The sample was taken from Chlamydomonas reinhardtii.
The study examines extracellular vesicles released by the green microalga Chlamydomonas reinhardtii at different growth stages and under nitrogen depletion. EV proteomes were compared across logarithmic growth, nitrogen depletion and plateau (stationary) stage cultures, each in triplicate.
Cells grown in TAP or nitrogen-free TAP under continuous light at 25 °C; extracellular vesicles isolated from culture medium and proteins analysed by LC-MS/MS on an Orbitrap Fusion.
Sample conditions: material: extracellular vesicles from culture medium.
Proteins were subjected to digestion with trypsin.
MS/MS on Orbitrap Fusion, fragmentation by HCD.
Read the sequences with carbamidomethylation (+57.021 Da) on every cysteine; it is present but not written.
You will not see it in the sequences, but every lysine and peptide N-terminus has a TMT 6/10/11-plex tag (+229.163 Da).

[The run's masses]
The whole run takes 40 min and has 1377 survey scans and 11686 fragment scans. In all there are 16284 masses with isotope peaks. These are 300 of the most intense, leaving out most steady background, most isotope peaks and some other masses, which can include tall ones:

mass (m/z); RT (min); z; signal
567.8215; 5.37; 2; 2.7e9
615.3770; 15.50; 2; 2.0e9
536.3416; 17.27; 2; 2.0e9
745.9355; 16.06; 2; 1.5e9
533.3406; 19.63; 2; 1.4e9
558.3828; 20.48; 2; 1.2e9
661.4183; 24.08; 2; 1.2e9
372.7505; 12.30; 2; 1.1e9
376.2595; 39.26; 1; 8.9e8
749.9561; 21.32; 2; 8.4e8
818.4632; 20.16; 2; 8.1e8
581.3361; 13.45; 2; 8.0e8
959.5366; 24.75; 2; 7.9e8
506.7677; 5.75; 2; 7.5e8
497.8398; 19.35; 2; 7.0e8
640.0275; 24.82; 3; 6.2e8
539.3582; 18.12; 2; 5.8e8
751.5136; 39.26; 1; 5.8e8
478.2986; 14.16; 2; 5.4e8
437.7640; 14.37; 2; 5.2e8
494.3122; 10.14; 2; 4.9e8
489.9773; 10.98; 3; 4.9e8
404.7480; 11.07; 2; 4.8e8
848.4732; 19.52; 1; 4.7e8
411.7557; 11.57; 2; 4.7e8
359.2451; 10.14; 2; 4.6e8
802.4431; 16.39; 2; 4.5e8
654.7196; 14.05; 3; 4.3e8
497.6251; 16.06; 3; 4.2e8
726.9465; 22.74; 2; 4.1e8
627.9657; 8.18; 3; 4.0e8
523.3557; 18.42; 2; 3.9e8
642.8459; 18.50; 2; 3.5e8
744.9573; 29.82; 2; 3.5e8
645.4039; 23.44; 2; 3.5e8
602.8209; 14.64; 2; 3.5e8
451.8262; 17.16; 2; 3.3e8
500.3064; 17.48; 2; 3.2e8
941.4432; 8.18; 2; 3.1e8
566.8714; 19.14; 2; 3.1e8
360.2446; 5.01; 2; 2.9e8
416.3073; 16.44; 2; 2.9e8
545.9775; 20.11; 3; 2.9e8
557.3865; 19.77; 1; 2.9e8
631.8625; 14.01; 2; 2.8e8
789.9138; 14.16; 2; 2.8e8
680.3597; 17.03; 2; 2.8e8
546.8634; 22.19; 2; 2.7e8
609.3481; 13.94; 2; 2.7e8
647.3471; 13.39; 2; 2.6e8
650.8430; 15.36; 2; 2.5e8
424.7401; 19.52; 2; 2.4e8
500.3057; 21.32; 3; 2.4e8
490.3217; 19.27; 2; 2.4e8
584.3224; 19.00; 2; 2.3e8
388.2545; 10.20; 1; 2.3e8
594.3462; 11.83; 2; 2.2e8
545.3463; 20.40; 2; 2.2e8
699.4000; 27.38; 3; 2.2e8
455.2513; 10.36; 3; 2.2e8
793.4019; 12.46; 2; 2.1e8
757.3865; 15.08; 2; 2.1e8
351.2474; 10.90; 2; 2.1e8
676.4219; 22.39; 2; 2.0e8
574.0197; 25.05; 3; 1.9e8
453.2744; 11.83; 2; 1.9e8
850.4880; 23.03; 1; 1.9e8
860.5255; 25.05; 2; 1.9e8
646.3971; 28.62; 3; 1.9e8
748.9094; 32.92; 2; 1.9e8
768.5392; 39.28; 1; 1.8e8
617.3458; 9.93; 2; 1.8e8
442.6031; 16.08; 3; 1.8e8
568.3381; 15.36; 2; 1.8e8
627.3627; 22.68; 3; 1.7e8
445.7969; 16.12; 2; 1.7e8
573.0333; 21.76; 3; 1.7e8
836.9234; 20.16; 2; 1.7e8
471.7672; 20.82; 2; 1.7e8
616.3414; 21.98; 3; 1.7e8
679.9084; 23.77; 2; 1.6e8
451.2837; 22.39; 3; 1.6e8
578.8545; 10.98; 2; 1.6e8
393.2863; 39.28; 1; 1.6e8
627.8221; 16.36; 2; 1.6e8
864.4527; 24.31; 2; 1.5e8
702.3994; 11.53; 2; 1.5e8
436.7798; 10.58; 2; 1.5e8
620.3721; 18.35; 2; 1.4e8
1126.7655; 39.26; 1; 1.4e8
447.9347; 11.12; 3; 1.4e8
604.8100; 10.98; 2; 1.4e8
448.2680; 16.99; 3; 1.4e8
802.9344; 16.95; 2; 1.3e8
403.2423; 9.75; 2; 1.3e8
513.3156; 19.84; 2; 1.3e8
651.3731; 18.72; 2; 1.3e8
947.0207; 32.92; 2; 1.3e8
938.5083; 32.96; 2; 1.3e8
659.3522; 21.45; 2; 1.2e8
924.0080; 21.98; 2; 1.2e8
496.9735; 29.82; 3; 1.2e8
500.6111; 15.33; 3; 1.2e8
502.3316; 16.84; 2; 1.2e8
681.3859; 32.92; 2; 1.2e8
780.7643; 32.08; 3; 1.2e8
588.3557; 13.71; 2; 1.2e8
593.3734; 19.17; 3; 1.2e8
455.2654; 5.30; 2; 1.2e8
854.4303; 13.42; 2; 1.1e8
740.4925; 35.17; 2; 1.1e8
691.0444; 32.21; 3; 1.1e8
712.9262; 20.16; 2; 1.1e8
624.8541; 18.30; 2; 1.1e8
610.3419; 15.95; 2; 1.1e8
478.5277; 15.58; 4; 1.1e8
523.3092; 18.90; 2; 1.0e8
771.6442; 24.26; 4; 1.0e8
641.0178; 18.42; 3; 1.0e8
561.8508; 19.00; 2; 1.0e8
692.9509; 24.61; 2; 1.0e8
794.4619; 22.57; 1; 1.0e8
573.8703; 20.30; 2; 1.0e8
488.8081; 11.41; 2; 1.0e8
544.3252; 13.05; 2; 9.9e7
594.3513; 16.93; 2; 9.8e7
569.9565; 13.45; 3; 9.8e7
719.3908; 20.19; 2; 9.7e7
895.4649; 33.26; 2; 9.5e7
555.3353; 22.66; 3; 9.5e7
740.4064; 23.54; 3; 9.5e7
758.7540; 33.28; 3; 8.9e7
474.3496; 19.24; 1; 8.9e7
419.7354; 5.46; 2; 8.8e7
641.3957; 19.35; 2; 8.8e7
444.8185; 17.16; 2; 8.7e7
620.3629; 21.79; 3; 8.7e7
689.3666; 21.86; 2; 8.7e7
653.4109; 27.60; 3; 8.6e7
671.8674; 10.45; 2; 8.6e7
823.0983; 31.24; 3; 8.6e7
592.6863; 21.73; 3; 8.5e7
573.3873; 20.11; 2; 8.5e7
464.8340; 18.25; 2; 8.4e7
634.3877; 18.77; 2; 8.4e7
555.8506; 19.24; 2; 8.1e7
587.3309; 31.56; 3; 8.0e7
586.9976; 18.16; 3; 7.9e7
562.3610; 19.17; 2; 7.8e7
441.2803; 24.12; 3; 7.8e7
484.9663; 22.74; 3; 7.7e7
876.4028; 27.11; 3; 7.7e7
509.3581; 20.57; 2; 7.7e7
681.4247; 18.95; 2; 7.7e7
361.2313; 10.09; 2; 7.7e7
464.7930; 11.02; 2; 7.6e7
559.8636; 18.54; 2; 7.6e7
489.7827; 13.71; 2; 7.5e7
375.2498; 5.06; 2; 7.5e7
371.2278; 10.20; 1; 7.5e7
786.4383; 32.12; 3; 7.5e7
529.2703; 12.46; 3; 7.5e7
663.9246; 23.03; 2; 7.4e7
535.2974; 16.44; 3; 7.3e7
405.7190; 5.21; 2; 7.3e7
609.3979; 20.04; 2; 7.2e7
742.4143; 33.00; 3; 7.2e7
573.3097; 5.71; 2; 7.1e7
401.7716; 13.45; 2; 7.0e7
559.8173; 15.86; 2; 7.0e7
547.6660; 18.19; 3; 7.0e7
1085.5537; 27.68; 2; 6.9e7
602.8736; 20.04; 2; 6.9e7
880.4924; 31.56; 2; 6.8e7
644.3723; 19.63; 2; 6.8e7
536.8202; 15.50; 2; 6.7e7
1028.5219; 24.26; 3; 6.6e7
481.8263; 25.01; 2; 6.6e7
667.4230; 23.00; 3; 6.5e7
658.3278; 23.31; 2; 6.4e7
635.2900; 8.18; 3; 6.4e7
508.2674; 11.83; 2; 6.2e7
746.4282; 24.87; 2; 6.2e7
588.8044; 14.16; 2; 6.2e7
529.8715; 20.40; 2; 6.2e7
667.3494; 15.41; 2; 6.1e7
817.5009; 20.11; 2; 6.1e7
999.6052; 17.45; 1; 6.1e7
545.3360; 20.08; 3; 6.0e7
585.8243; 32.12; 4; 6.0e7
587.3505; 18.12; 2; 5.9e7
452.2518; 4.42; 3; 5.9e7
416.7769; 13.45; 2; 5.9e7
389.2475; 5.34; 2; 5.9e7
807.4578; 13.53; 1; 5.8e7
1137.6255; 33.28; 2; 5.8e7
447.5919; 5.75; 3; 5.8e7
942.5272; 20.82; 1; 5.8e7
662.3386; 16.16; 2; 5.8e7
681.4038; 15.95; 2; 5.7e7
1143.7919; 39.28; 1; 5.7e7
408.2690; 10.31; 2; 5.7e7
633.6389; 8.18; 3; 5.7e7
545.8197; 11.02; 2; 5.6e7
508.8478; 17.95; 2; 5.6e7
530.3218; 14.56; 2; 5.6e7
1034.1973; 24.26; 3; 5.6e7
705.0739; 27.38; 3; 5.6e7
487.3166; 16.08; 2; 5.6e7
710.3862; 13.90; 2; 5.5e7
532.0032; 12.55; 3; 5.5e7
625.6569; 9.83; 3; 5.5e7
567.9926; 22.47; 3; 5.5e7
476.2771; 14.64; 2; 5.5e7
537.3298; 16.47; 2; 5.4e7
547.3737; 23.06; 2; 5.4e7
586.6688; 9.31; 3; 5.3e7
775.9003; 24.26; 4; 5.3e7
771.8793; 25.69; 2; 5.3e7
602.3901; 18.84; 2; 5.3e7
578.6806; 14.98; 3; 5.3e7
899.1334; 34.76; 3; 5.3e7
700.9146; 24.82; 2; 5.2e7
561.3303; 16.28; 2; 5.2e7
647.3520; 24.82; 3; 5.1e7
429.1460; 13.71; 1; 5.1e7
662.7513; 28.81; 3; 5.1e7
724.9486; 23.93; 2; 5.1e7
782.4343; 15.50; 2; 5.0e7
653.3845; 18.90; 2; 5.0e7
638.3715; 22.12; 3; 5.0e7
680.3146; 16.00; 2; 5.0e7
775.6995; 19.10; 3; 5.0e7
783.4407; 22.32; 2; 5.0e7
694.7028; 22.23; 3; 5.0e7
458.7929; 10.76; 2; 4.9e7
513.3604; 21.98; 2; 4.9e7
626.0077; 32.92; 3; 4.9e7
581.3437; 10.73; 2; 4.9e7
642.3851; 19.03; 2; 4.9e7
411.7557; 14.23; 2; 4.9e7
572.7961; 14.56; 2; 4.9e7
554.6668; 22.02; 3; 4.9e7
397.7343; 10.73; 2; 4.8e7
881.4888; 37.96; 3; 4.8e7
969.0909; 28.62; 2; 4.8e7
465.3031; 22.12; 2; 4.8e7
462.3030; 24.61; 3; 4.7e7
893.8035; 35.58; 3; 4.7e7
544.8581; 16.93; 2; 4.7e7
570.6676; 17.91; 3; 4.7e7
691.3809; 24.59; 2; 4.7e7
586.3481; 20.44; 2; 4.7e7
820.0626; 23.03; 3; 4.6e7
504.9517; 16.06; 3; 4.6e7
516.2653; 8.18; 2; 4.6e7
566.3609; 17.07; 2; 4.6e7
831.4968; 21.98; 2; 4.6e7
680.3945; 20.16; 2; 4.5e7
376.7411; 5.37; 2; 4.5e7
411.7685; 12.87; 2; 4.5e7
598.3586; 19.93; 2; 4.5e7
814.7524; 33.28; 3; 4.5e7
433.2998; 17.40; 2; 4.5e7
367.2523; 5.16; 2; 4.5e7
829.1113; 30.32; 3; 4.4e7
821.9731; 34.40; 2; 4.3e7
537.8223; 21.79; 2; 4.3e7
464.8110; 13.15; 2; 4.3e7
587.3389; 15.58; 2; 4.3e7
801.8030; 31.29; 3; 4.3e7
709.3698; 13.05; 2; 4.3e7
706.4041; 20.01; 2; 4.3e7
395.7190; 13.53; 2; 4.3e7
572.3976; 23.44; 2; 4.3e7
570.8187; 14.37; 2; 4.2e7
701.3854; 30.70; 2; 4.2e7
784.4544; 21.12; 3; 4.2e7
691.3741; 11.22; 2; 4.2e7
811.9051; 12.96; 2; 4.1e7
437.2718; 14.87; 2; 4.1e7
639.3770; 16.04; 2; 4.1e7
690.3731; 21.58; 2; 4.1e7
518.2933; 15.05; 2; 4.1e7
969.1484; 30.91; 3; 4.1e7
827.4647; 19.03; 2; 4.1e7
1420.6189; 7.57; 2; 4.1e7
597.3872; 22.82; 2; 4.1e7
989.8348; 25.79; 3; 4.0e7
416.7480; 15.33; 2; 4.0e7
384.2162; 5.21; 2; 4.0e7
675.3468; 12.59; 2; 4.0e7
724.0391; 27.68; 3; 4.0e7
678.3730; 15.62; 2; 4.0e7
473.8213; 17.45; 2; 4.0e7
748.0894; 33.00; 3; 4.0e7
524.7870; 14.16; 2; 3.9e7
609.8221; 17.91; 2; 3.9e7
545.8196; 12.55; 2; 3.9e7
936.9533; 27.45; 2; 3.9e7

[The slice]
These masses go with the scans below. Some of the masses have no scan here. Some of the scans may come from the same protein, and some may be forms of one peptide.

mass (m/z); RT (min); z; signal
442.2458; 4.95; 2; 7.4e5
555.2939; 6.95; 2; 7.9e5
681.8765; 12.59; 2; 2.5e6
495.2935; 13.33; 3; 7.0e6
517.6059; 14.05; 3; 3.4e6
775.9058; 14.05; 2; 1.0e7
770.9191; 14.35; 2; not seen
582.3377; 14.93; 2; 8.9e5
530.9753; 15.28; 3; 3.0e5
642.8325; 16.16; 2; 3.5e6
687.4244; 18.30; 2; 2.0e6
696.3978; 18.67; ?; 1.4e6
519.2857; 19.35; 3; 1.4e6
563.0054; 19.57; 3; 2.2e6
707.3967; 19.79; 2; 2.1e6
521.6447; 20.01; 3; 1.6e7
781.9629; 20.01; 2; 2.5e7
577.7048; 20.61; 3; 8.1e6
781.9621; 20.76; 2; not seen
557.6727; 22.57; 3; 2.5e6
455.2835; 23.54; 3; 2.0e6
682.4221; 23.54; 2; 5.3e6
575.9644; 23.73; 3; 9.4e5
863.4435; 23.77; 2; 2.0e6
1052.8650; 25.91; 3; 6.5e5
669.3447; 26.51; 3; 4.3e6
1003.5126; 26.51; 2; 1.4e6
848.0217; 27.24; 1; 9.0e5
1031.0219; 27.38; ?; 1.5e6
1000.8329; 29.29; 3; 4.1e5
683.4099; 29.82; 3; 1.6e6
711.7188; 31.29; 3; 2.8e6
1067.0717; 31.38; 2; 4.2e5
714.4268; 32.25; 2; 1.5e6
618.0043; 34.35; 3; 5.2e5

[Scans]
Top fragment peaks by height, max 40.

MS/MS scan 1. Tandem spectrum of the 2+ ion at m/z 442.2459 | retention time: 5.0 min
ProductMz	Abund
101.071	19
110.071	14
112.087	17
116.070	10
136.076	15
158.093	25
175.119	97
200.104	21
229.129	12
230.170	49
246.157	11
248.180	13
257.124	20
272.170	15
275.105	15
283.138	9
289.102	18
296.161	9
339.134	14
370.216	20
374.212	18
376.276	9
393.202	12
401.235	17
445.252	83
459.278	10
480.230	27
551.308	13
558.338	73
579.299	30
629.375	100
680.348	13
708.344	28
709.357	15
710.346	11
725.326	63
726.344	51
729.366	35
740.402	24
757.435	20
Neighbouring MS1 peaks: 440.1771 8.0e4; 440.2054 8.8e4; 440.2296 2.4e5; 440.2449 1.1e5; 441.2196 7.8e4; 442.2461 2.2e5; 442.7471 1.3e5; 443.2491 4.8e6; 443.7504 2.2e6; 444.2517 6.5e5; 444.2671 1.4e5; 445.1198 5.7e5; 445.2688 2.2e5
Peptide matches: no reliable match

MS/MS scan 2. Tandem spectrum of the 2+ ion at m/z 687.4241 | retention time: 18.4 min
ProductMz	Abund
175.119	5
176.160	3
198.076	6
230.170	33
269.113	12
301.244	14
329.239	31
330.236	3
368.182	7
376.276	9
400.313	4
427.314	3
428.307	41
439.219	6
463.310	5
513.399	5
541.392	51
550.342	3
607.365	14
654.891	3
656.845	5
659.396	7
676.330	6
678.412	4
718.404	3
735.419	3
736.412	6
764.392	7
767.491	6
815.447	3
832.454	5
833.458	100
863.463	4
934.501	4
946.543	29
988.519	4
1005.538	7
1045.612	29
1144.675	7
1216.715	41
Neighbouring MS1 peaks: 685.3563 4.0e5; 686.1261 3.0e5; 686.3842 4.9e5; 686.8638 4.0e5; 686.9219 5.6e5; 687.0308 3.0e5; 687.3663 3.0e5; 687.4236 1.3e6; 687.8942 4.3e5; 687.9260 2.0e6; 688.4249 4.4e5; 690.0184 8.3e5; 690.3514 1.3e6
Peptide matches:
1. VVLPEGSSK (99%)
Source protein: Dolichyl-diphosphooligosaccharide--protein glycosyltransferase subunit 1 (CHLRE_12g523300v5, A0A2K3D477)
Peak assignments: cleaved tag 230.170 | a1 301.244 | b1 329.239 | y1 376.276 | a2 400.313 | b2 428.307 | y2 463.310 | a3 513.399 | b3 541.392 | y3 550.342 | y4 607.365 | precursor-H2O(2+) 678.412 | y5-H2O 718.404 | y5 736.412 | b5 767.491 | y6-H2O 815.447 | y6 833.458 | y7 946.543 | y8 1045.612

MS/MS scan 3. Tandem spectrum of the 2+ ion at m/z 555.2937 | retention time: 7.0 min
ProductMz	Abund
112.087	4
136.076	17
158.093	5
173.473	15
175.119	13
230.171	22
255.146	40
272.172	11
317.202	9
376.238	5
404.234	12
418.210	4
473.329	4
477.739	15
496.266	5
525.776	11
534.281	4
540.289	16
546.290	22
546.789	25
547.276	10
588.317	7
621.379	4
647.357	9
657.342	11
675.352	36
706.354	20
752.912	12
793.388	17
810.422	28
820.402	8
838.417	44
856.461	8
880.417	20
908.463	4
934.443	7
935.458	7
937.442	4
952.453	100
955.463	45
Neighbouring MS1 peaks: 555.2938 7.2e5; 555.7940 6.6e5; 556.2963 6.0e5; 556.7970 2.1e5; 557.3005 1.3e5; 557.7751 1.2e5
Peptide matches:
1. SSPSSYPR (99%)
Source protein: VPS10 domain-containing protein (CHLRE_16g662250v5, A0A2K3CTL8)
Peak assignments: imm R-NH3 112.087 | imm Y 136.076 | y1-NH3 158.093 | y1 175.119 | cleaved tag 230.171 | y2-NH3 255.146 | y2 272.172 | b1 317.202 | a2 376.238 | b2 404.234 | y3-NH3 418.210 | precursor-H2O(2+) 546.290 | precursor-H2O(2+) isotope 546.789 | b4 588.317 | a5 647.357 | b5-H2O 657.342 | b5 675.352 | y6 706.354 | y7 793.388 | a6 810.422 | b6-H2O 820.402 | b6 838.417 | b7 935.458

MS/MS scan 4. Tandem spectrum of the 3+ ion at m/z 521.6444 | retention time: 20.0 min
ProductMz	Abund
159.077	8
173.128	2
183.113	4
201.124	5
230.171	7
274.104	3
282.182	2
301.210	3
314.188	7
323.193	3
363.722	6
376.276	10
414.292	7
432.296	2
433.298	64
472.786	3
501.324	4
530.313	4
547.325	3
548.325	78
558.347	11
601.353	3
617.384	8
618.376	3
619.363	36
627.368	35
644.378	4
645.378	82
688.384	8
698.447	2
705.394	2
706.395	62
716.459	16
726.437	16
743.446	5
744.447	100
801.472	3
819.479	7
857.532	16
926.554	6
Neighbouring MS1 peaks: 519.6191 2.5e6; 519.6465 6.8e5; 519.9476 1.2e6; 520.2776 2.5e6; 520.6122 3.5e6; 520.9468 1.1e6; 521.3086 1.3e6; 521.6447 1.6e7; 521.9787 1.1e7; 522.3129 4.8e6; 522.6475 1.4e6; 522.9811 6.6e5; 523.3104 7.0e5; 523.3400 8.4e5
Peptide matches:
1. LEFSLDVPGK (80%)
2. LEFSLVDPGK (15%)
Source protein: SMCHD1 ribosomal S5 domain-containing protein (CHLRE_06g294050v5, A0A2K3DQG4), if the peptide is right
Peak assignments, assuming the first: int SL-CO 173.128 | int SL-H2O 183.113 | int SL 201.124 | cleaved tag 230.171 | y5-H2O(2+) 363.722 | y1 376.276 | y2 433.298 | y7(2+) 472.786 | b3-H2O 601.353 | b3 619.363 | b4-H2O 688.384 | b4 706.395 | y5-H2O 726.437 | y5 744.447 | b5-H2O 801.472 | b5 819.479 | y6 857.532 | y7-H2O 926.554

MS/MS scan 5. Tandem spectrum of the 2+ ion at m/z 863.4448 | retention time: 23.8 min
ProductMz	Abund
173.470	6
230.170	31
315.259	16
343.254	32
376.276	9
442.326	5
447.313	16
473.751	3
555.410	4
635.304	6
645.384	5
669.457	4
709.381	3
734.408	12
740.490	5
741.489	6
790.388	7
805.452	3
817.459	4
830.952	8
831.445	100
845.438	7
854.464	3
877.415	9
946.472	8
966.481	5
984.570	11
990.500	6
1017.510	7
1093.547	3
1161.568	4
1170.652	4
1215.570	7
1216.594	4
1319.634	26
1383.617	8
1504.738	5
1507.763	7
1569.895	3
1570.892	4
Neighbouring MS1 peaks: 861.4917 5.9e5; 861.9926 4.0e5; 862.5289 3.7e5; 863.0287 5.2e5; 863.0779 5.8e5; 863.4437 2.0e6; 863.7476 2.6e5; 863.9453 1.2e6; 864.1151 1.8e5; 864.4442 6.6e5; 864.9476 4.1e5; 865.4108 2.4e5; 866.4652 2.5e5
Peptide matches:
1. LPEFDADM[Oxidation]DAK (98%)
Source protein: ACT domain-containing protein (CHLRE_18g749447v5, A0A2K3CNJ5)
Peak assignments: cleaved tag 230.170 | a1 315.259 | b1 343.254 | y1 376.276 | y2 447.313 | y4 709.381 | b5 831.445 | y7-CH4SO 946.472 | b7 1017.510 | b9-CH4SO 1215.570 | y10-CH4SO 1319.634 | y10 1383.617

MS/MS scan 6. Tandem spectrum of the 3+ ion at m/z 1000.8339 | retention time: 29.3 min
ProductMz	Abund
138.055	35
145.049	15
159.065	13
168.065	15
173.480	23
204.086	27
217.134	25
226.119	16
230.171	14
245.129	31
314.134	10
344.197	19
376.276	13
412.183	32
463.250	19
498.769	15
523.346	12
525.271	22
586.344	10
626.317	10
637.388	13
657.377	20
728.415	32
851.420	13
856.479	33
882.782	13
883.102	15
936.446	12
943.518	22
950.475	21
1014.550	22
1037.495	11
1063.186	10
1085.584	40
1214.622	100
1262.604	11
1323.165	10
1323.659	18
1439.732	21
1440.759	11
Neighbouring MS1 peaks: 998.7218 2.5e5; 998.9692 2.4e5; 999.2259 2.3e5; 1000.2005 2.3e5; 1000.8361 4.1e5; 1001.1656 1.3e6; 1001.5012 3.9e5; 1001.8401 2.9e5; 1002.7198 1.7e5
Peptide matches:
1. VEQAAQSAAEPQPDTLGAAPEGQPFVY (90%)
Source protein: Ribosomal protein S1 homologue (S1, Q70DX8)
Peak assignments: int PF-CO 217.134 | int PQ 226.119 | cleaved tag 230.171 | int PF 245.129 | int PDT 314.134 | int PFV 344.197 | int PEGQ 412.183 | y4 525.271 | b3 586.344 | b4 657.377 | b5 728.415 | b6 856.479 | y8 936.446 | b7 943.518 | b8 1014.550 | b9 1085.584 | b10 1214.622 | b12 1439.732

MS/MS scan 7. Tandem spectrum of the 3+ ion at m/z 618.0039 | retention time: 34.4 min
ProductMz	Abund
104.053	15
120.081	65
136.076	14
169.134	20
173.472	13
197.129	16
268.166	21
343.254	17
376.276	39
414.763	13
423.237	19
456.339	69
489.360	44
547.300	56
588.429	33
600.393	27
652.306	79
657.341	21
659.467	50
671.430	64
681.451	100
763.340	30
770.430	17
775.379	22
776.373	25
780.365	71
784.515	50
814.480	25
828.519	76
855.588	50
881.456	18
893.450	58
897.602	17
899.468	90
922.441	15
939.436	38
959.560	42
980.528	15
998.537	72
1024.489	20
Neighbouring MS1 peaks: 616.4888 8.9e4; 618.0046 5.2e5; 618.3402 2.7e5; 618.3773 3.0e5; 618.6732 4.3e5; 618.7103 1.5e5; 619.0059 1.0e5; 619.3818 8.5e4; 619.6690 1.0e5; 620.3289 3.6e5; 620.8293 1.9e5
Peptide matches:
1. IIPQFMIQGGDFTR (99%)
Source protein: Peptidyl-prolyl cis-trans isomerase (CHLRE_06g284900v5, A8J282)
Peak assignments: imm M 104.053 | imm F 120.081 | b1 343.254 | y3 423.237 | b2 456.339 | y6 652.306 | b4 681.451 | y7-NH3 763.340 | y7 780.365 | b5 828.519 | y8 893.450 | b6 959.560 | y9 1024.489

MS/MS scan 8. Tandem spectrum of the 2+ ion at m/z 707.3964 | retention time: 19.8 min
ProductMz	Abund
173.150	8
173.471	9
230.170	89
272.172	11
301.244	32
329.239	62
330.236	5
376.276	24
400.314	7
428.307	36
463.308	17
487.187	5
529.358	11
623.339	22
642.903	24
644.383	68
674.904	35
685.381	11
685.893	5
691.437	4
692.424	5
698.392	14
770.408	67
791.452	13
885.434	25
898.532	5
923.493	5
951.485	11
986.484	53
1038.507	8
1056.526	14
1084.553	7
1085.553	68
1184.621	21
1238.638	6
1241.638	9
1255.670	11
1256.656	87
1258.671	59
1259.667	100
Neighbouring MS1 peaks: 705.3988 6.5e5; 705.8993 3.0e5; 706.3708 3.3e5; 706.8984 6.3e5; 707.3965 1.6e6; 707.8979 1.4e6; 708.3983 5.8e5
Peptide matches:
1. VVTDFCSK (99%)
Source protein: thermospermine synthase (SPS1m, D5LAY0)
Peak assignments: cleaved tag 230.170 | a1 301.244 | b1 329.239 | y1 376.276 | a2 400.314 | b2 428.307 | y2 463.308 | b3 529.358 | y3 623.339 | b4 644.383 | precursor-H2O(2+) 698.392 | y4 770.408 | b5 791.452 | y5 885.434 | a6 923.493 | b6 951.485 | y6 986.484 | b7 1038.507 | y7 1085.553

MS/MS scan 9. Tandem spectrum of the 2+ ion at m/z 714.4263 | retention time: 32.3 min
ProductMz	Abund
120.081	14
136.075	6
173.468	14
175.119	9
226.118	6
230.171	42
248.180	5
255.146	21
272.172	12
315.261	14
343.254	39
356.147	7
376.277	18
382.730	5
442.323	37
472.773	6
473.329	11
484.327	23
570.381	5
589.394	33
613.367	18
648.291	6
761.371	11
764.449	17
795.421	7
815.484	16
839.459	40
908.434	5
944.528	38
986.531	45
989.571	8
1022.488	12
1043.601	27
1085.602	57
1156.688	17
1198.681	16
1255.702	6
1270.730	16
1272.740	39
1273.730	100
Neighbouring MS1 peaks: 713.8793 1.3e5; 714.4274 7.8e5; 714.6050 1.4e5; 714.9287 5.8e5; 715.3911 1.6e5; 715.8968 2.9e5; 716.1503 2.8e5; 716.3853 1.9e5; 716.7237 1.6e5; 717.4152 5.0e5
Peptide matches:
1. LVFPEEVLPR (99%)
Source protein: Photosystem II D2 protein (psbD, P06007)
Peak assignments: imm F 120.081 | y1 175.119 | cleaved tag 230.171 | y2-NH3 255.146 | y2 272.172 | a1 315.261 | b1 343.254 | int PEE 356.147 | b2 442.323 | y4 484.327 | b3 589.394 | y5 613.367 | b5 815.484 | y7 839.459 | b6 944.528 | y8 986.531 | b7 1043.601 | y9 1085.602 | b8 1156.688

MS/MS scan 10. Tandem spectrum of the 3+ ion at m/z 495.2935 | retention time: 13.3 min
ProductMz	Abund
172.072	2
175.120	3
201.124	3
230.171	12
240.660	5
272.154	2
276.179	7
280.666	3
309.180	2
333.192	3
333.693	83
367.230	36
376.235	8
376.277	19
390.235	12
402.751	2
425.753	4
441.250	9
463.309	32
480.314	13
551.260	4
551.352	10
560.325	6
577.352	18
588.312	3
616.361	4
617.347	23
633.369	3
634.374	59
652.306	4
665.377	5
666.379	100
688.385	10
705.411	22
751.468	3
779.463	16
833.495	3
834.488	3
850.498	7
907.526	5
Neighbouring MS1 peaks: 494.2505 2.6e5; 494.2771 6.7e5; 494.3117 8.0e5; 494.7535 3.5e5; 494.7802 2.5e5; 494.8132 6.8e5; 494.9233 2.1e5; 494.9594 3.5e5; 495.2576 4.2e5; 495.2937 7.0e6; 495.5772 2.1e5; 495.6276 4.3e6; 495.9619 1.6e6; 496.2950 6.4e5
Peptide matches:
1. HIADLAGNSK (99%)
Source protein: phosphopyruvate hydratase (CHLRE_12g513200v5, A8JH98)
Peak assignments: int GN 172.072 | cleaved tag 230.171 | b2(2+) 240.660 | b3(2+) 276.179 | y3-NH3(2+) 280.666 | y4-NH3(2+) 309.180 | b4(2+) 333.693 | b1 367.230 | y1 376.277 | b5(2+) 390.235 | b6(2+) 425.753 | y2 463.309 | b2 480.314 | b3 551.352 | y3-NH3 560.325 | y3 577.352 | y4-H2O 616.361 | y4-NH3 617.347 | y4 634.374 | b4 666.379 | y5-NH3 688.385 | y5 705.411 | a5 751.468 | b5 779.463 | b6 850.498 | b7 907.526

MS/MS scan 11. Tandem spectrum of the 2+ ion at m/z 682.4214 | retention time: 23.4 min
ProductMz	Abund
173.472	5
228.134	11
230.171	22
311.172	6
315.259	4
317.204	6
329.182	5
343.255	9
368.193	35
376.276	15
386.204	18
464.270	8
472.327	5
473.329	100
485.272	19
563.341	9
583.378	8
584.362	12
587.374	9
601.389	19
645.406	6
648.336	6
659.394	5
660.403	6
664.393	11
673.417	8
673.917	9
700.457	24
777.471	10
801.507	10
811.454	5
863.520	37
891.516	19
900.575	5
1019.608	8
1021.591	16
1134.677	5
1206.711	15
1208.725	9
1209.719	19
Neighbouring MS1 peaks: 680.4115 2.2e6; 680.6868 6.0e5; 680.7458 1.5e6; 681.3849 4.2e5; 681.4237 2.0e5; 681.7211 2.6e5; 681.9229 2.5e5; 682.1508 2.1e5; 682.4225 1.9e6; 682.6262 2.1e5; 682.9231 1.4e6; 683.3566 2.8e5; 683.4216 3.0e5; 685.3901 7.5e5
Peptide matches:
1. SFVTLNPK (99%)
Source protein: Uncharacterized protein (CHLRE_12g554350v5, A0A2K3D5W8)
Peak assignments: int LN 228.134 | cleaved tag 230.171 | int TLN-H2O 311.172 | b1 317.204 | int TLN 329.182 | y1 376.276 | b2 464.270 | y2 473.329 | b3 563.341 | y3 587.374 | b4 664.393 | precursor-H2O(2+) 673.417 | precursor-NH3(2+) 673.917 | y4 700.457 | b5 777.471 | y5 801.507 | a6 863.520 | b6 891.516 | y6 900.575

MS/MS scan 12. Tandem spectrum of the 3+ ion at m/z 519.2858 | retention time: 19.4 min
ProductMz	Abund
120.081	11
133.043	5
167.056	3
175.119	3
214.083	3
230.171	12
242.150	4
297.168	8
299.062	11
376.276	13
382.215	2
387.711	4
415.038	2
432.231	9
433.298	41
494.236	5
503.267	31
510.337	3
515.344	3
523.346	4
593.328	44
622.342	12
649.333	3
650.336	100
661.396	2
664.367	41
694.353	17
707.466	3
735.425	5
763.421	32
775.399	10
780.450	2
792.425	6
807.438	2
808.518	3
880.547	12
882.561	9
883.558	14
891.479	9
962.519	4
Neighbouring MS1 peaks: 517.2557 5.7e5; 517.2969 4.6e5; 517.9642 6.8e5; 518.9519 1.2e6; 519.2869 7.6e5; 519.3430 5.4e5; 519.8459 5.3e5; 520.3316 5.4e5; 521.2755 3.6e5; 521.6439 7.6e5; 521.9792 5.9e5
Peptide matches:
1. SDAFLQACGK with an M+1 precursor (99%)
Source protein: PKD/REJ-like domain-containing protein (CHLRE_14g625600v5, A0A2K3CYA4)
Peak assignments: imm F 120.081 | imm C(cam) 133.043 | cleaved tag 230.171 | int LQ 242.150 | y3(2+) 297.168 | y1 376.276 | b2 432.231 | y2 433.298 | b3 503.267 | y3 593.328 | a4 622.342 | b4 650.336 | y4 664.367 | a5 735.425 | b5 763.421 | y5-NH3 775.399 | y5 792.425 | b6 891.479 | b7 962.519

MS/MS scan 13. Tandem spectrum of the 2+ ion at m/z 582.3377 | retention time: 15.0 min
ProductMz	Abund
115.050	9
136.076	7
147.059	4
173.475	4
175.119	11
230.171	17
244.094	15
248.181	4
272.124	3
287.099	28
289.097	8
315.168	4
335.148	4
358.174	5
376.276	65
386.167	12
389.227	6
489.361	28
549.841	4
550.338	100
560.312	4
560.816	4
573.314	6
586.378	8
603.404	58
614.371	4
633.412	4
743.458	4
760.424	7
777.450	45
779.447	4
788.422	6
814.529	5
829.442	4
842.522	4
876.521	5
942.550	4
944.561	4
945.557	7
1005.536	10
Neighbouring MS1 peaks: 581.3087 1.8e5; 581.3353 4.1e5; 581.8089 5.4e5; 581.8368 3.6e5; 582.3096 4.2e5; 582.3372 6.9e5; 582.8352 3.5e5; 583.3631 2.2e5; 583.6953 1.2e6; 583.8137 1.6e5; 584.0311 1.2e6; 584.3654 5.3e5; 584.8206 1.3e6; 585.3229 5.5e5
Peptide matches:
1. EIITGVM[Oxidation]R (45%)
Source protein: Ion transport domain-containing protein (CHLRE_09g397142v5, A0A2K3DEN8), if the peptide is right
Peak assignments: y1 175.119 | cleaved tag 230.171 | precursor-CH4SO(2+) 550.338 | b5 743.458 | y7-NH3 788.422 | a6 814.529 | b6 842.522

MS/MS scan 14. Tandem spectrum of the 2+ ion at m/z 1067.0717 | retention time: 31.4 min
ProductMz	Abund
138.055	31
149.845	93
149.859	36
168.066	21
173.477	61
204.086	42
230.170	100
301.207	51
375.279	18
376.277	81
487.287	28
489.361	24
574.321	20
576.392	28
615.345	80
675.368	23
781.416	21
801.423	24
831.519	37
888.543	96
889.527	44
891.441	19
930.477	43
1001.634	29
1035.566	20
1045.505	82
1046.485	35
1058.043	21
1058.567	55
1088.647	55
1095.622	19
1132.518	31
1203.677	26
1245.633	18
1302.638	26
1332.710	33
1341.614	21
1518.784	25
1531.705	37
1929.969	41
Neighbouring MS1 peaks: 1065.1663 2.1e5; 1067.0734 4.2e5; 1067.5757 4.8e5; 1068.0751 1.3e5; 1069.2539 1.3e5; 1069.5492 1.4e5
Peptide matches:
1. AWQWEDSLGPSASLK (99%)
Source protein: Pherophorin domain-containing protein (CHLRE_16g654600v5, A0A2K3CT33)
Peak assignments: cleaved tag 230.170 | b1 301.207 | y1 376.277 | b2 487.287 | y2 489.361 | y3 576.392 | b3 615.345 | b4 801.423 | y6 831.519 | y7 888.543 | b5 930.477 | y8 1001.634 | b6 1045.505 | precursor-NH3(2+) 1058.567 | y9 1088.647 | b7 1132.518 | y10 1203.677 | b8 1245.633 | b9 1302.638 | y11 1332.710 | y12 1518.784

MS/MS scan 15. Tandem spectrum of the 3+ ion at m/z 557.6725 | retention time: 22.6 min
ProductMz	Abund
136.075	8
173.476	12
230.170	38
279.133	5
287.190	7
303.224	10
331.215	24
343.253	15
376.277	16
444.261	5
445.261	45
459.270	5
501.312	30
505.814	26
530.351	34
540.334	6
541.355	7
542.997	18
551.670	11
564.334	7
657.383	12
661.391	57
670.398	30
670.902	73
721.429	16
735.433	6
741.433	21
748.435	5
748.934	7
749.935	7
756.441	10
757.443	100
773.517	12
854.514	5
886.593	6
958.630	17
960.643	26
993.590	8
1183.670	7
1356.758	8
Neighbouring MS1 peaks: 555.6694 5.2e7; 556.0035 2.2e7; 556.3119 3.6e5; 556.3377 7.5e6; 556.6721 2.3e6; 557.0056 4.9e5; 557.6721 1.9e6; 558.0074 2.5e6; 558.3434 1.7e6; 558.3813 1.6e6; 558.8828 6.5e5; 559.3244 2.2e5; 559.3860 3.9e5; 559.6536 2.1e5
Peptide matches:
1. TPLEALRPGMK (99%)
Source protein: Ribosomal protein S1 homologue (S1, Q70DX8)
Peak assignments: cleaved tag 230.170 | a1 303.224 | b1 331.215 | y1 376.277 | y7(2+) 501.312 | b7(2+) 505.814 | b3 541.355 | precursor-H2O(3+) 551.670 | y3 564.334 | y4 661.391 | b4 670.398 | y10(2+) 670.902 | b5 741.433 | b6 854.514 | b7-NH3 993.590

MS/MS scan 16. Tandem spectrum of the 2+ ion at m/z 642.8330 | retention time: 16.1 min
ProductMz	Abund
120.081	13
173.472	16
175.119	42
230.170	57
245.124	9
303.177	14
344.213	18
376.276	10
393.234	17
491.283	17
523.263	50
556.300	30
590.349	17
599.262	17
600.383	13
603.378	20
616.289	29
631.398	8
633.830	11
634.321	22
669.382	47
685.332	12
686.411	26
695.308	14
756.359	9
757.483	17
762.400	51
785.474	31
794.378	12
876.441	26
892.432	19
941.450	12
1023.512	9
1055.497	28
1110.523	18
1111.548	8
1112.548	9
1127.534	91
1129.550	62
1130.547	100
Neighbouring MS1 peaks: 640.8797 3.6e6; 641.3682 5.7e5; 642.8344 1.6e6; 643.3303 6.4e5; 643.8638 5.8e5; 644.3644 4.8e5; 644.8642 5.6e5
Peptide matches:
1. NFVGDNFSR (99%)
Source protein: PDZ domain-containing protein (CHLRE_01g031100v5, A0A2K3E6S5)
Peak assignments: imm F 120.081 | y1 175.119 | cleaved tag 230.170 | y2-NH3 245.124 | b1 344.213 | b2 491.283 | y4 523.263 | b3 590.349 | precursor-H2O(2+) 633.830 | precursor-NH3(2+) 634.321 | y6 695.308 | b5 762.400 | y7 794.378 | b6 876.441 | y8 941.450 | b7 1023.512

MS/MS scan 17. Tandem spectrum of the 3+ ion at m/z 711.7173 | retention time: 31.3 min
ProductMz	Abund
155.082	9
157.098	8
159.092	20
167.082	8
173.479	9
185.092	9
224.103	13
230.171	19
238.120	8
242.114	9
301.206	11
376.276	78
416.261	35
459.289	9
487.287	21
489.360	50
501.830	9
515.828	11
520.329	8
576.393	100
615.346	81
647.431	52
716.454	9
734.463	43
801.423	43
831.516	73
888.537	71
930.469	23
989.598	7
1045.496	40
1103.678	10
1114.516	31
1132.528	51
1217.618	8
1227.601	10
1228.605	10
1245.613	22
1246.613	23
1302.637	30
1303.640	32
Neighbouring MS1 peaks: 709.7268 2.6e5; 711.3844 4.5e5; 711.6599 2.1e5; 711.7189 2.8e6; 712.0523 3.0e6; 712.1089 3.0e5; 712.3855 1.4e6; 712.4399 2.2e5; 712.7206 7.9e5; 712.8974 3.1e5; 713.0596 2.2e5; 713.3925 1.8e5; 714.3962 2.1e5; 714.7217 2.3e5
Same neutral mass as scan 14, in a different charge state and at about the same time. Recurring here: scan 14's b7, b8, b9, y1, y2, y3, y6 and y7.
Peptide matches:
1. AWQWEDSLGPSASLK (99%)
Source protein: Pherophorin domain-containing protein (CHLRE_16g654600v5, A0A2K3CT33)
Peak assignments: int GP 155.082 | int PS-CO 157.098 | imm W 159.092 | int PS-H2O 167.082 | int PS 185.092 | int GPS-H2O 224.103 | cleaved tag 230.171 | int GPS 242.114 | b1 301.206 | y1 376.276 | y6(2+) 416.261 | a2 459.289 | b2 487.287 | y2 489.360 | y3 576.393 | b3 615.346 | y4 647.431 | y5-H2O 716.454 | y5 734.463 | b4 801.423 | y6 831.516 | y7 888.537 | b5 930.469 | b6 1045.496 | b7-H2O 1114.516 | b7 1132.528 | a8 1217.618 | b8-H2O 1227.601 | b8-H2O isotope 1228.605 | b8 1245.613 | b8 isotope 1246.613 | b9 1302.637 | b9 isotope 1303.640

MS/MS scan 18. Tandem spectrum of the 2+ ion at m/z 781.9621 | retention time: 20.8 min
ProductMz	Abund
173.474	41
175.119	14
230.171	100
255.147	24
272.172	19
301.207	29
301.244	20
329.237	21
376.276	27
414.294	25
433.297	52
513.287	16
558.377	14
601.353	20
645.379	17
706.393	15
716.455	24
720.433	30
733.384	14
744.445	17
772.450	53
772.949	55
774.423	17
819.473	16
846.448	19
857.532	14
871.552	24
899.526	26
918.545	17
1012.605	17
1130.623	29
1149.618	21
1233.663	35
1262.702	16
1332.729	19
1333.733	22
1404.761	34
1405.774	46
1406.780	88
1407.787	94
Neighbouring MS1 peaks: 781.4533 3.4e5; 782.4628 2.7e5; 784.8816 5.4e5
Peptide matches:
1. LEFSLDVPGK (35%)
2. LEFSLVDPGK (10%)
Source protein: SMCHD1 ribosomal S5 domain-containing protein (CHLRE_06g294050v5, A0A2K3DQG4), if the peptide is right
Peak assignments, assuming the first: cleaved tag 230.171 | y1 376.276 | y2 433.297 | b3-H2O 601.353 | b4 706.393 | y5 744.445 | precursor-H2O(2+) 772.949 | b5 819.473 | y6 857.532 | b8 1130.623

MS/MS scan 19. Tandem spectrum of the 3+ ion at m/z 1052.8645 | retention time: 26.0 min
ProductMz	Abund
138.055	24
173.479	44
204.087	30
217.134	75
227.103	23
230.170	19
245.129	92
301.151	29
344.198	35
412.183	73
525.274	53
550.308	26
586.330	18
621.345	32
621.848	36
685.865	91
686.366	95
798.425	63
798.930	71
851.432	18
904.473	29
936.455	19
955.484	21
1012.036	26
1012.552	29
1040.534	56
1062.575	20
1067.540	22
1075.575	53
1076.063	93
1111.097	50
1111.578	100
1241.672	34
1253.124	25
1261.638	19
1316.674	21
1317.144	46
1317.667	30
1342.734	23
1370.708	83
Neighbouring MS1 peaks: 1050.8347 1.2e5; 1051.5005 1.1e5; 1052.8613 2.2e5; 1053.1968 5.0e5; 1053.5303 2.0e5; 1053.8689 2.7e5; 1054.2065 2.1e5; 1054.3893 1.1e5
Against scan 6, this peptide measures about 156.09 Da heavier. Shared peaks include that scan's y4 and y8. Moved by the same mass: scan 6's b9 to 1241.672 (b10 here), b10 to 1370.708 (b11 here).
Peptide matches:
1. RVEQAAQSAAEPQPDTLGAAPEGQPFVY (90%)
Source protein: Ribosomal protein S1 homologue (S1, Q70DX8)
Peak assignments: cleaved tag 230.170 | int PFV 344.198 | int PEGQ 412.183 | y4 525.274 | b8(2+) 550.308 | b10(2+) 621.345 | b10(2+) isotope 621.848 | b11(2+) 685.865 | b11(2+) isotope 686.366 | b13(2+) 798.425 | b13(2+) isotope 798.930 | b15(2+) 904.473 | y8 936.455 | b19(2+) 1075.575 | b20(2+) 1111.097 | b10 1241.672 | b24(2+) 1316.674 | a11 1342.734 | b11 1370.708

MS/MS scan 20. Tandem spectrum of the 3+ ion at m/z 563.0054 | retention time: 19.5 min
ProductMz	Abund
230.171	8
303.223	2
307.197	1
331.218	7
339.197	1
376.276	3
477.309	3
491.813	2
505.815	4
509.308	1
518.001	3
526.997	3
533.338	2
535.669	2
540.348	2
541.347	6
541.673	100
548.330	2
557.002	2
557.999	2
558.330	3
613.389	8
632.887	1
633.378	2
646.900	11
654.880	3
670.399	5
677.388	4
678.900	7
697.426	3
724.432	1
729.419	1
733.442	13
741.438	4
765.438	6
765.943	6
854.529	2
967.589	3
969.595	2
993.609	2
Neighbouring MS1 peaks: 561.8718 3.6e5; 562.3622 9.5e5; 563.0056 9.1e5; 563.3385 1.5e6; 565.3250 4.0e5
Compared with scan 15, this peptide measures about 16.00 Da heavier. Recurring here: that scan's b1, b4, b5, b6, b7(2+) and y1. Shifted by that mass, divided by the ion's charge: scan 15's y4 to 677.388, y7(2+) to 509.308, y10(2+) to 678.900.
Peptide matches:
1. TPLEALRPGM[Oxidation]K (99%)
Source protein: Ribosomal protein S1 homologue (S1, Q70DX8)
Peak assignments: cleaved tag 230.171 | a1 303.223 | y4-CH4SO(2+) 307.197 | b1 331.218 | y4(2+) 339.197 | y1 376.276 | y7-CH4SO(2+) 477.309 | b7(2+) 505.815 | y7(2+) 509.308 | precursor-CH4SO(3+) 541.673 | precursor-H2O(3+) 557.002 | y4-CH4SO 613.389 | y10-CH4SO(2+) 646.900 | b4 670.399 | y4 677.388 | y10(2+) 678.900 | b5 741.438 | b6 854.529

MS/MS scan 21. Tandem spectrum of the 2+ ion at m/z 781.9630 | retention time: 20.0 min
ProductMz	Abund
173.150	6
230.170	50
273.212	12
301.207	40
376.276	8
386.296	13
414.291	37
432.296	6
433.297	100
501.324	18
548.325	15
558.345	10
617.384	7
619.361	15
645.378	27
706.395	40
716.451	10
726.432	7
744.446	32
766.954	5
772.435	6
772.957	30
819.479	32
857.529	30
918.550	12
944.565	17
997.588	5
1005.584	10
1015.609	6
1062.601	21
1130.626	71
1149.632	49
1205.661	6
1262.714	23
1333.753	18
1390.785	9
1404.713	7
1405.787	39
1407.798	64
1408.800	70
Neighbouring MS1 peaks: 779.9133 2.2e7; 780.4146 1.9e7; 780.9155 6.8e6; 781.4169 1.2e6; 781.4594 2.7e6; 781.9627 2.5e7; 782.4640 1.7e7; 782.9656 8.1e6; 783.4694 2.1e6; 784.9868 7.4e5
Peptide matches:
1. LEFSLVDPGK (45%)
2. LEFSLDVPGK (25%)
Peak assignments, assuming the first: cleaved tag 230.170 | y1 376.276 | y2 433.297 | b3 619.361 | y4 645.378 | b4 706.395 | y5-H2O 726.432 | y5 744.446 | precursor-H2O(2+) 772.957 | b5 819.479 | y6 857.529 | b6 918.550 | y7 944.565 | b8 1130.626

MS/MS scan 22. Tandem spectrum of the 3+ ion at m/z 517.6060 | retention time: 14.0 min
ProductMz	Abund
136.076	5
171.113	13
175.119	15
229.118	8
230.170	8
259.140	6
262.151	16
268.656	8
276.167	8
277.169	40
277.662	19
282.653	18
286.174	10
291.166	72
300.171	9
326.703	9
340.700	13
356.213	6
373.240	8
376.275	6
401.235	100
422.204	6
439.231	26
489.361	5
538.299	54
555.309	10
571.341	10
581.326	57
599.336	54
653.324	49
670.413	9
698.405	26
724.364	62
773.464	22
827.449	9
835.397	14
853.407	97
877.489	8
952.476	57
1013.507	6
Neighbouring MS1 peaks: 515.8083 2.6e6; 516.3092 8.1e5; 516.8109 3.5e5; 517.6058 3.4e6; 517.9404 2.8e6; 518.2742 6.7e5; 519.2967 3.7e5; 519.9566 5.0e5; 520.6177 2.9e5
Peptide matches:
1. GNPTVEADVYTR (99%)
Source protein: phosphopyruvate hydratase (CHLRE_12g513200v5, A8JH98)
Peak assignments: imm Y 136.076 | y1 175.119 | int VE 229.118 | cleaved tag 230.170 | y2-NH3 259.140 | y2 276.167 | a2 373.240 | b2 401.235 | y3-NH3 422.204 | y3 439.231 | y4 538.299 | a4 571.341 | b4-H2O 581.326 | b4 599.336 | y5 653.324 | a5 670.413 | b5 698.405 | y6 724.364 | b6 827.449 | y7-H2O 835.397 | y7 853.407 | y8 952.476 | b8 1013.507

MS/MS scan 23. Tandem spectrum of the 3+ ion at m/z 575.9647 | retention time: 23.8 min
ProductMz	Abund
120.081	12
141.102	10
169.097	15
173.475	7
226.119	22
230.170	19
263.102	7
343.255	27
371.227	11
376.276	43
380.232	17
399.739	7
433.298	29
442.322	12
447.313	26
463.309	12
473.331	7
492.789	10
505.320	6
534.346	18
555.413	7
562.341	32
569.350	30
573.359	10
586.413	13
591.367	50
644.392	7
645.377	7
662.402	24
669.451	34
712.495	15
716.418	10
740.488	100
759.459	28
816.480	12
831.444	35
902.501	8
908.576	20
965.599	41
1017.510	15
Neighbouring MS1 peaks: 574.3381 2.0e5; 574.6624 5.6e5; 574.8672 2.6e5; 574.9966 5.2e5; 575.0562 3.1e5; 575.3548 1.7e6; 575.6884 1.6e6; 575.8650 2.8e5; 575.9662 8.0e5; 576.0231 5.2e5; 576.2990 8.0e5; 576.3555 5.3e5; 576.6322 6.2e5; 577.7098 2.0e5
The same neutral mass as scan 5, in a different charge state and at about the same time. Recurring here: scan 5's b1, b5, b7, y1 and y2.
Peptide matches:
1. LPEFDADM[Oxidation]DAK (99%)
Source protein: ACT domain-containing protein (CHLRE_18g749447v5, A0A2K3CNJ5)
Peak assignments: imm F 120.081 | cleaved tag 230.170 | b1 343.255 | y1 376.276 | y2 447.313 | y3 562.341 | b3 569.350 | y4-CH4SO 645.377 | b4 716.418 | b5 831.444 | b7 1017.510
Probably co-isolated: LVLGGAPAGPAGTGK, 3+, precursor 575.35. Ions: y2 433.298 | b2 442.322 | y3 534.346 | y4 591.367 | y5 662.402 | b5 669.451 | b6 740.488 | y6 759.459 | y7 816.480 | b8 908.576 | b9 965.599

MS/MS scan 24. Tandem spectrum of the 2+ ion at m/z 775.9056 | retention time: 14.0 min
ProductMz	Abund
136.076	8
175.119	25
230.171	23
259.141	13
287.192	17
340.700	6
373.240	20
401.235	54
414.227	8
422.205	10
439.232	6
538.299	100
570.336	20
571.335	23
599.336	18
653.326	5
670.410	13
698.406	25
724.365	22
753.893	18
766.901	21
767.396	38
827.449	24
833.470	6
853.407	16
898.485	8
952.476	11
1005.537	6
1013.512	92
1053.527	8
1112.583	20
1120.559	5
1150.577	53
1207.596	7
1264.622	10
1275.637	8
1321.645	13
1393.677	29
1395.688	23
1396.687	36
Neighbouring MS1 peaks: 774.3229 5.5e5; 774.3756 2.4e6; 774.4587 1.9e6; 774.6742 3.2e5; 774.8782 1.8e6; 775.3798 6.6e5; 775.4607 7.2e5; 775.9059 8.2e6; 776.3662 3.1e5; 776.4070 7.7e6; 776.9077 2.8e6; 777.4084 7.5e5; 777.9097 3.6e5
The same neutral mass as scan 22, in a different charge state and at about the same time. The peaks in common include scan 22's b8, y1, y3, y4, y5, y6, y7 and y8.
Peptide matches:
1. GNPTVEADVYTR (99%)
Source protein: phosphopyruvate hydratase (CHLRE_12g513200v5, A8JH98)
Peak assignments: imm Y 136.076 | y1 175.119 | cleaved tag 230.171 | y2-NH3 259.141 | b1 287.192 | a2 373.240 | b2 401.235 | y3-NH3 422.205 | y3 439.232 | y4 538.299 | b4 599.336 | y5 653.326 | a5 670.410 | b5 698.406 | y6 724.365 | precursor-H2O(2+) 766.901 | precursor-NH3(2+) 767.396 | b6 827.449 | y7 853.407 | b7 898.485 | y8 952.476 | b8 1013.512 | y9 1053.527 | b9 1112.583 | y10 1150.577 | y11 1264.622 | b10 1275.637

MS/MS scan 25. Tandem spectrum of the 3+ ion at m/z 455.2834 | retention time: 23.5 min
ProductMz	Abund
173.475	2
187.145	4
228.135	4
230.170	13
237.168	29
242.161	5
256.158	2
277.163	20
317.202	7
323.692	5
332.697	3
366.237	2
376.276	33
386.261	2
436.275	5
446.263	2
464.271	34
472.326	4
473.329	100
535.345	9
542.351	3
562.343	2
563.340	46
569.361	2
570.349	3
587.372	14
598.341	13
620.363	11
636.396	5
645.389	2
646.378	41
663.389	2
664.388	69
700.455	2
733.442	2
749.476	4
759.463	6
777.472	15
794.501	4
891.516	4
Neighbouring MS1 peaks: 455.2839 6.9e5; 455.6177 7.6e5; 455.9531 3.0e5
The same neutral mass as scan 11, in a different charge state and at about the same time. The peaks in common include that scan's b3, b4, b5, b6, y1, y2, y3 and y4.
Peptide matches:
1. SFVTLNPK (99%)
Source protein: Uncharacterized protein (CHLRE_12g554350v5, A0A2K3D5W8)
Peak assignments: int LN 228.135 | cleaved tag 230.170 | y2(2+) 237.168 | b1 317.202 | y1 376.276 | a2 436.275 | b2-H2O 446.263 | b2 464.271 | y2 473.329 | a3 535.345 | b3 563.340 | y3-H2O 569.361 | y3-NH3 570.349 | y3 587.372 | a4 636.396 | b4-H2O 646.378 | b4 664.388 | y4 700.455 | a5 749.476 | b5-H2O 759.463 | b5 777.472 | b6 891.516

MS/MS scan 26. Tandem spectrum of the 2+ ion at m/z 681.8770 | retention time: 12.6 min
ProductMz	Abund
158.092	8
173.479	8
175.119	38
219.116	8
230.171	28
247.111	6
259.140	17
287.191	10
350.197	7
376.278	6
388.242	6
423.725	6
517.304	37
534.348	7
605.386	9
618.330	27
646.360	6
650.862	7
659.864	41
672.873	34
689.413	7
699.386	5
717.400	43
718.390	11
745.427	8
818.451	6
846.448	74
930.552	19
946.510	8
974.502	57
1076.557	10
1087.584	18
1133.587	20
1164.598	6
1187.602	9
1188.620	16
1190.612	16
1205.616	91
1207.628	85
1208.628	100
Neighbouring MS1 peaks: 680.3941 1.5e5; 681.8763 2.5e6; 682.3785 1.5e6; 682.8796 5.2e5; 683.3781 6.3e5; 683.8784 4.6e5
Peptide matches:
1. GTETVEQITR (99%)
Source protein: Guanylate kinase 1 (CHLRE_09g394102v5, A0A2K3DEF1)
Peak assignments: y1-NH3 158.092 | y1 175.119 | cleaved tag 230.171 | y2-NH3 259.140 | b1 287.191 | b2 388.242 | y4 517.304 | b4 618.330 | y5 646.360 | precursor-H2O(2+) 672.873 | b5-H2O 699.386 | b5 717.400 | y6 745.427 | a6 818.451 | b6 846.448 | a7 946.510 | b7 974.502 | y9 1076.557 | b8 1087.584 | b9 1188.620

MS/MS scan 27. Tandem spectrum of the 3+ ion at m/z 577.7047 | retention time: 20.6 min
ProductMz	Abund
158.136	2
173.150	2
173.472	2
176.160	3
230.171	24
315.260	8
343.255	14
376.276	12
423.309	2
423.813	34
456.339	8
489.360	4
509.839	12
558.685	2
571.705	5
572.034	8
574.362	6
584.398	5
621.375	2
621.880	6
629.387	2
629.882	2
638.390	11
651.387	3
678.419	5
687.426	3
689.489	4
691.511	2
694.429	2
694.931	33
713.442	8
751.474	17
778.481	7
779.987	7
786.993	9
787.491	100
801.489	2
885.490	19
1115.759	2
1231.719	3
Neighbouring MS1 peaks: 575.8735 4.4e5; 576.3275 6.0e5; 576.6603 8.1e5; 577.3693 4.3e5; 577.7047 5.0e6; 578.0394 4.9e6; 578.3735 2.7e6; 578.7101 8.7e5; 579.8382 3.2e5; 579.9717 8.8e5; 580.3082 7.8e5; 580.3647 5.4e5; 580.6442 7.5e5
Peptide matches:
1. ILQEGDKIK (99%)
Source protein: Ribosomal protein S1 homologue (S1, Q70DX8)
Peak assignments: cleaved tag 230.171 | a1 315.260 | b1 343.255 | y1 376.276 | y3(2+) 423.813 | b2 456.339 | y2 489.360 | y5(2+) 509.839 | precursor-H2O(3+) 571.705 | precursor-NH3(3+) 572.034 | y6(2+) 574.362 | b3 584.398 | b7(2+) 621.880 | y7-H2O(2+) 629.387 | y7-NH3(2+) 629.882 | y7(2+) 638.390 | b8(2+) 678.419 | y8(2+) 694.931 | b4 713.442 | b6 885.490

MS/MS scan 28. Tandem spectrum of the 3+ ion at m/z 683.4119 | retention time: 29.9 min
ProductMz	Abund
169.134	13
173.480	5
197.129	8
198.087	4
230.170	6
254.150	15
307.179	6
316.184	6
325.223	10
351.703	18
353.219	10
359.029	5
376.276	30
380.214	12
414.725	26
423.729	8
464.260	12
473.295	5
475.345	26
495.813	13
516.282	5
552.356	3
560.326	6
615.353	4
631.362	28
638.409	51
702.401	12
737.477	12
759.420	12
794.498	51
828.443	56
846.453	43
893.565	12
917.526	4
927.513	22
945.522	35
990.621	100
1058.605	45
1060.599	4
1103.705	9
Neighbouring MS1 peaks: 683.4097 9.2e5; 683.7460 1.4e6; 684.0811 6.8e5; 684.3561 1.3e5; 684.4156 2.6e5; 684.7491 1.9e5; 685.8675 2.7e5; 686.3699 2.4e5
Peptide matches:
1. TAASAAGSVLPVGVYVK (99%)
Source protein: Pherophorin domain-containing protein (CHLRE_16g654600v5, A0A2K3CT33)
Peak assignments: int PV-CO 169.134 | int PV 197.129 | cleaved tag 230.170 | int PVG 254.150 | int PVGV 353.219 | y1 376.276 | b3 473.295 | y2 475.345 | y7(2+) 495.813 | int PVGVY 516.282 | y8(2+) 552.356 | b4 560.326 | int PVGVYV 615.353 | b5 631.362 | y3 638.409 | b6 702.401 | y4 737.477 | b7 759.420 | y5 794.498 | b8-H2O 828.443 | b8 846.453 | y6 893.565 | a9 917.526 | b9-H2O 927.513 | b9 945.522 | y7 990.621 | b10 1058.605 | y8 1103.705

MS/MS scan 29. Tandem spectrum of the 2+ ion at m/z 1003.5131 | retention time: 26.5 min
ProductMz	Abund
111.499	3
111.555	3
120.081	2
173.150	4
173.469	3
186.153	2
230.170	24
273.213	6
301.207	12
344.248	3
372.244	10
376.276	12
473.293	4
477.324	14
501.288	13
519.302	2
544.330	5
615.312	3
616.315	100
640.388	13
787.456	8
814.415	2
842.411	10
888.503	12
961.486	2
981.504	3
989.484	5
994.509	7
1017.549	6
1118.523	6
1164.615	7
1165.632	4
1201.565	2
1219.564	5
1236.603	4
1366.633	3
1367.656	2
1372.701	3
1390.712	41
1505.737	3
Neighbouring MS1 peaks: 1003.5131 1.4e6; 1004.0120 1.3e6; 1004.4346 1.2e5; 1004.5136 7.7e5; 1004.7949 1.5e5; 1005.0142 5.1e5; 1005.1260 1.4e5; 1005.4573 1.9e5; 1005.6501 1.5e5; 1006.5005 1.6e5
Peptide matches:
1. AAEDPEFETFYTK (99%)
Source protein: Photosystem II D2 protein (psbD, P06007)
Peak assignments: imm F 120.081 | cleaved tag 230.170 | a1 273.213 | b1 301.207 | a2 344.248 | b2 372.244 | y1 376.276 | a3 473.293 | y2 477.324 | b3 501.288 | b4 616.315 | y3 640.388 | y4 787.456 | a6 814.415 | b6 842.411 | y5 888.503 | a7 961.486 | b7 989.484 | precursor-H2O(2+) 994.509 | y6 1017.549 | b8 1118.523 | y7 1164.615 | b9-H2O 1201.565 | b9 1219.564 | b10 1366.633 | y9-H2O 1372.701 | y9 1390.712 | y10 1505.737

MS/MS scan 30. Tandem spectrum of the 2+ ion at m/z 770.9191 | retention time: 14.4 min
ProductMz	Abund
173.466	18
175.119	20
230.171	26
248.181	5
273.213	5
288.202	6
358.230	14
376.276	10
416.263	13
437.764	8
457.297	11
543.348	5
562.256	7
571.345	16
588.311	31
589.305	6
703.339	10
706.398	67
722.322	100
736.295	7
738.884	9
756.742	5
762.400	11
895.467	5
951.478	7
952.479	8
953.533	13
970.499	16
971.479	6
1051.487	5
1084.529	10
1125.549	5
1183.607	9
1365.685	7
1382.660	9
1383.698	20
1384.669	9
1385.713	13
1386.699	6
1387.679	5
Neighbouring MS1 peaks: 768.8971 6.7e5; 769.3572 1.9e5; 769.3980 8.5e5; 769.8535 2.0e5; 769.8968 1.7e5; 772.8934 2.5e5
Peptide matches:
1. QVNPGLN[Deamidated]GDQIR (99%)
Source protein: Uncharacterized protein (CHLRE_06g270750v5, A0A2K3DND3)
Peak assignments: y1 175.119 | cleaved tag 230.171 | y2 288.202 | b1 358.230 | y3 416.263 | b2 457.297 | a3 543.348 | b3 571.345 | y5 588.311 | y6 703.339 | precursor-NH3(2+) 762.400 | y9-H2O 952.479 | b7 953.533 | y9 970.499 | y10 1084.529 | y11 1183.607

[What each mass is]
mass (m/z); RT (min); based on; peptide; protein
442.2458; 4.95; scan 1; no label; -
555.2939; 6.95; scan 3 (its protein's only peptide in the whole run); SSPSSYPR; VPS10 domain-containing protein (A0A2K3CTL8) (rests on one peptide)
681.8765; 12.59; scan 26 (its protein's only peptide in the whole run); GTETVEQITR; Guanylate kinase 1 (A0A2K3DEF1) (rests on one peptide)
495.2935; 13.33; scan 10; HIADLAGNSK; phosphopyruvate hydratase (A8JH98)
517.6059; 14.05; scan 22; GNPTVEADVYTR; phosphopyruvate hydratase (A8JH98)
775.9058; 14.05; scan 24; GNPTVEADVYTR; phosphopyruvate hydratase (A8JH98)
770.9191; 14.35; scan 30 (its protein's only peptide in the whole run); QVNPGLN[Deamidated]GDQIR; Uncharacterized protein (A0A2K3DND3) (rests on one peptide)
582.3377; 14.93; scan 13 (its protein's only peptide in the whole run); EIITGVM[Oxidation]R (only a guess); Ion transport domain-containing protein (A0A2K3DEN8), if the peptide is right (rests on one peptide)
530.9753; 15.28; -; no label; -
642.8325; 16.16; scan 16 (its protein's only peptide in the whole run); NFVGDNFSR; PDZ domain-containing protein (A0A2K3E6S5) (rests on one peptide)
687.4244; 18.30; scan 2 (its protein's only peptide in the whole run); VVLPEGSSK; Dolichyl-diphosphooligosaccharide--protein glycosyltransferase subunit 1 (A0A2K3D477) (rests on one peptide)
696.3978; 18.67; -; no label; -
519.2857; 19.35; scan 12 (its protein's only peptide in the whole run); SDAFLQACGK with an M+1 precursor; PKD/REJ-like domain-containing protein (A0A2K3CYA4) (rests on one peptide)
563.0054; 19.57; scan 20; TPLEALRPGM[Oxidation]K; Ribosomal protein S1 homologue (Q70DX8)
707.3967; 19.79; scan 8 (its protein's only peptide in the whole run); VVTDFCSK; SPS1m (rests on one peptide)
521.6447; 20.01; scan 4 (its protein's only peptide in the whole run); LEFSLDVPGK (uncertain); SMCHD1 ribosomal S5 domain-containing protein (A0A2K3DQG4), if the peptide is right (rests on one peptide)
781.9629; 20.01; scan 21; LEFSLVDPGK (only a guess); -
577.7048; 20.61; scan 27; ILQEGDKIK; Ribosomal protein S1 homologue (Q70DX8)
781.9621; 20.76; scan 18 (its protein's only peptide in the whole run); LEFSLDVPGK (only a guess); SMCHD1 ribosomal S5 domain-containing protein (A0A2K3DQG4), if the peptide is right (rests on one peptide)
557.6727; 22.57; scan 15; TPLEALRPGMK; Ribosomal protein S1 homologue (Q70DX8)
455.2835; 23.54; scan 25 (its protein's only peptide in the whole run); SFVTLNPK; Uncharacterized protein (A0A2K3D5W8) (rests on one peptide)
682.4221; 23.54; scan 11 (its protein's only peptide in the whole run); SFVTLNPK; Uncharacterized protein (A0A2K3D5W8) (rests on one peptide)
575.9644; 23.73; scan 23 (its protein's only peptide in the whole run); LPEFDADM[Oxidation]DAK; ACT domain-containing protein (A0A2K3CNJ5) (rests on one peptide)
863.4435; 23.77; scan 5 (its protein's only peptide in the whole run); LPEFDADM[Oxidation]DAK; ACT domain-containing protein (A0A2K3CNJ5) (rests on one peptide)
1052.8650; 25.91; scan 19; RVEQAAQSAAEPQPDTLGAAPEGQPFVY; Ribosomal protein S1 homologue (Q70DX8)
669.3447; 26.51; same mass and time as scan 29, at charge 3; AAEDPEFETFYTK; psbD
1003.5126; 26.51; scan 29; AAEDPEFETFYTK; psbD
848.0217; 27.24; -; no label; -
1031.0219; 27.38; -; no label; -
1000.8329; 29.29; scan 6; VEQAAQSAAEPQPDTLGAAPEGQPFVY; Ribosomal protein S1 homologue (Q70DX8)
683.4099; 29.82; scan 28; TAASAAGSVLPVGVYVK; Pherophorin domain-containing protein (A0A2K3CT33)
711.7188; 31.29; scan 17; AWQWEDSLGPSASLK; Pherophorin domain-containing protein (A0A2K3CT33)
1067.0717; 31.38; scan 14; AWQWEDSLGPSASLK; Pherophorin domain-containing protein (A0A2K3CT33)
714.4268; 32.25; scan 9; LVFPEEVLPR; psbD
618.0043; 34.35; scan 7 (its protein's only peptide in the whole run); IIPQFMIQGGDFTR; Peptidyl-prolyl cis-trans isomerase (A8J282) (rests on one peptide)

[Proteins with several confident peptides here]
- Scans 6, 15, 19, 20 and 27: 4 peptides of Ribosomal protein S1 homologue (S1, Q70DX8). These scans cover residues 180-190, 353-361 and 409-436 of its 436 residues.
- Scans 9 and 29: 2 peptides of Photosystem II D2 protein (psbD, P06007). These scans cover residues 305-317 and 339-348 of its 352 residues.
- Scans 10, 22 and 24: 2 peptides of phosphopyruvate hydratase (CHLRE_12g513200v5, A8JH98). These scans cover residues 60-71 and 175-184 of its 477 residues.
- Scans 14, 17 and 28: 2 peptides of Pherophorin domain-containing protein (CHLRE_16g654600v5, A0A2K3CT33). These scans cover residues 176-190 and 2802-2818 of its 3188 residues.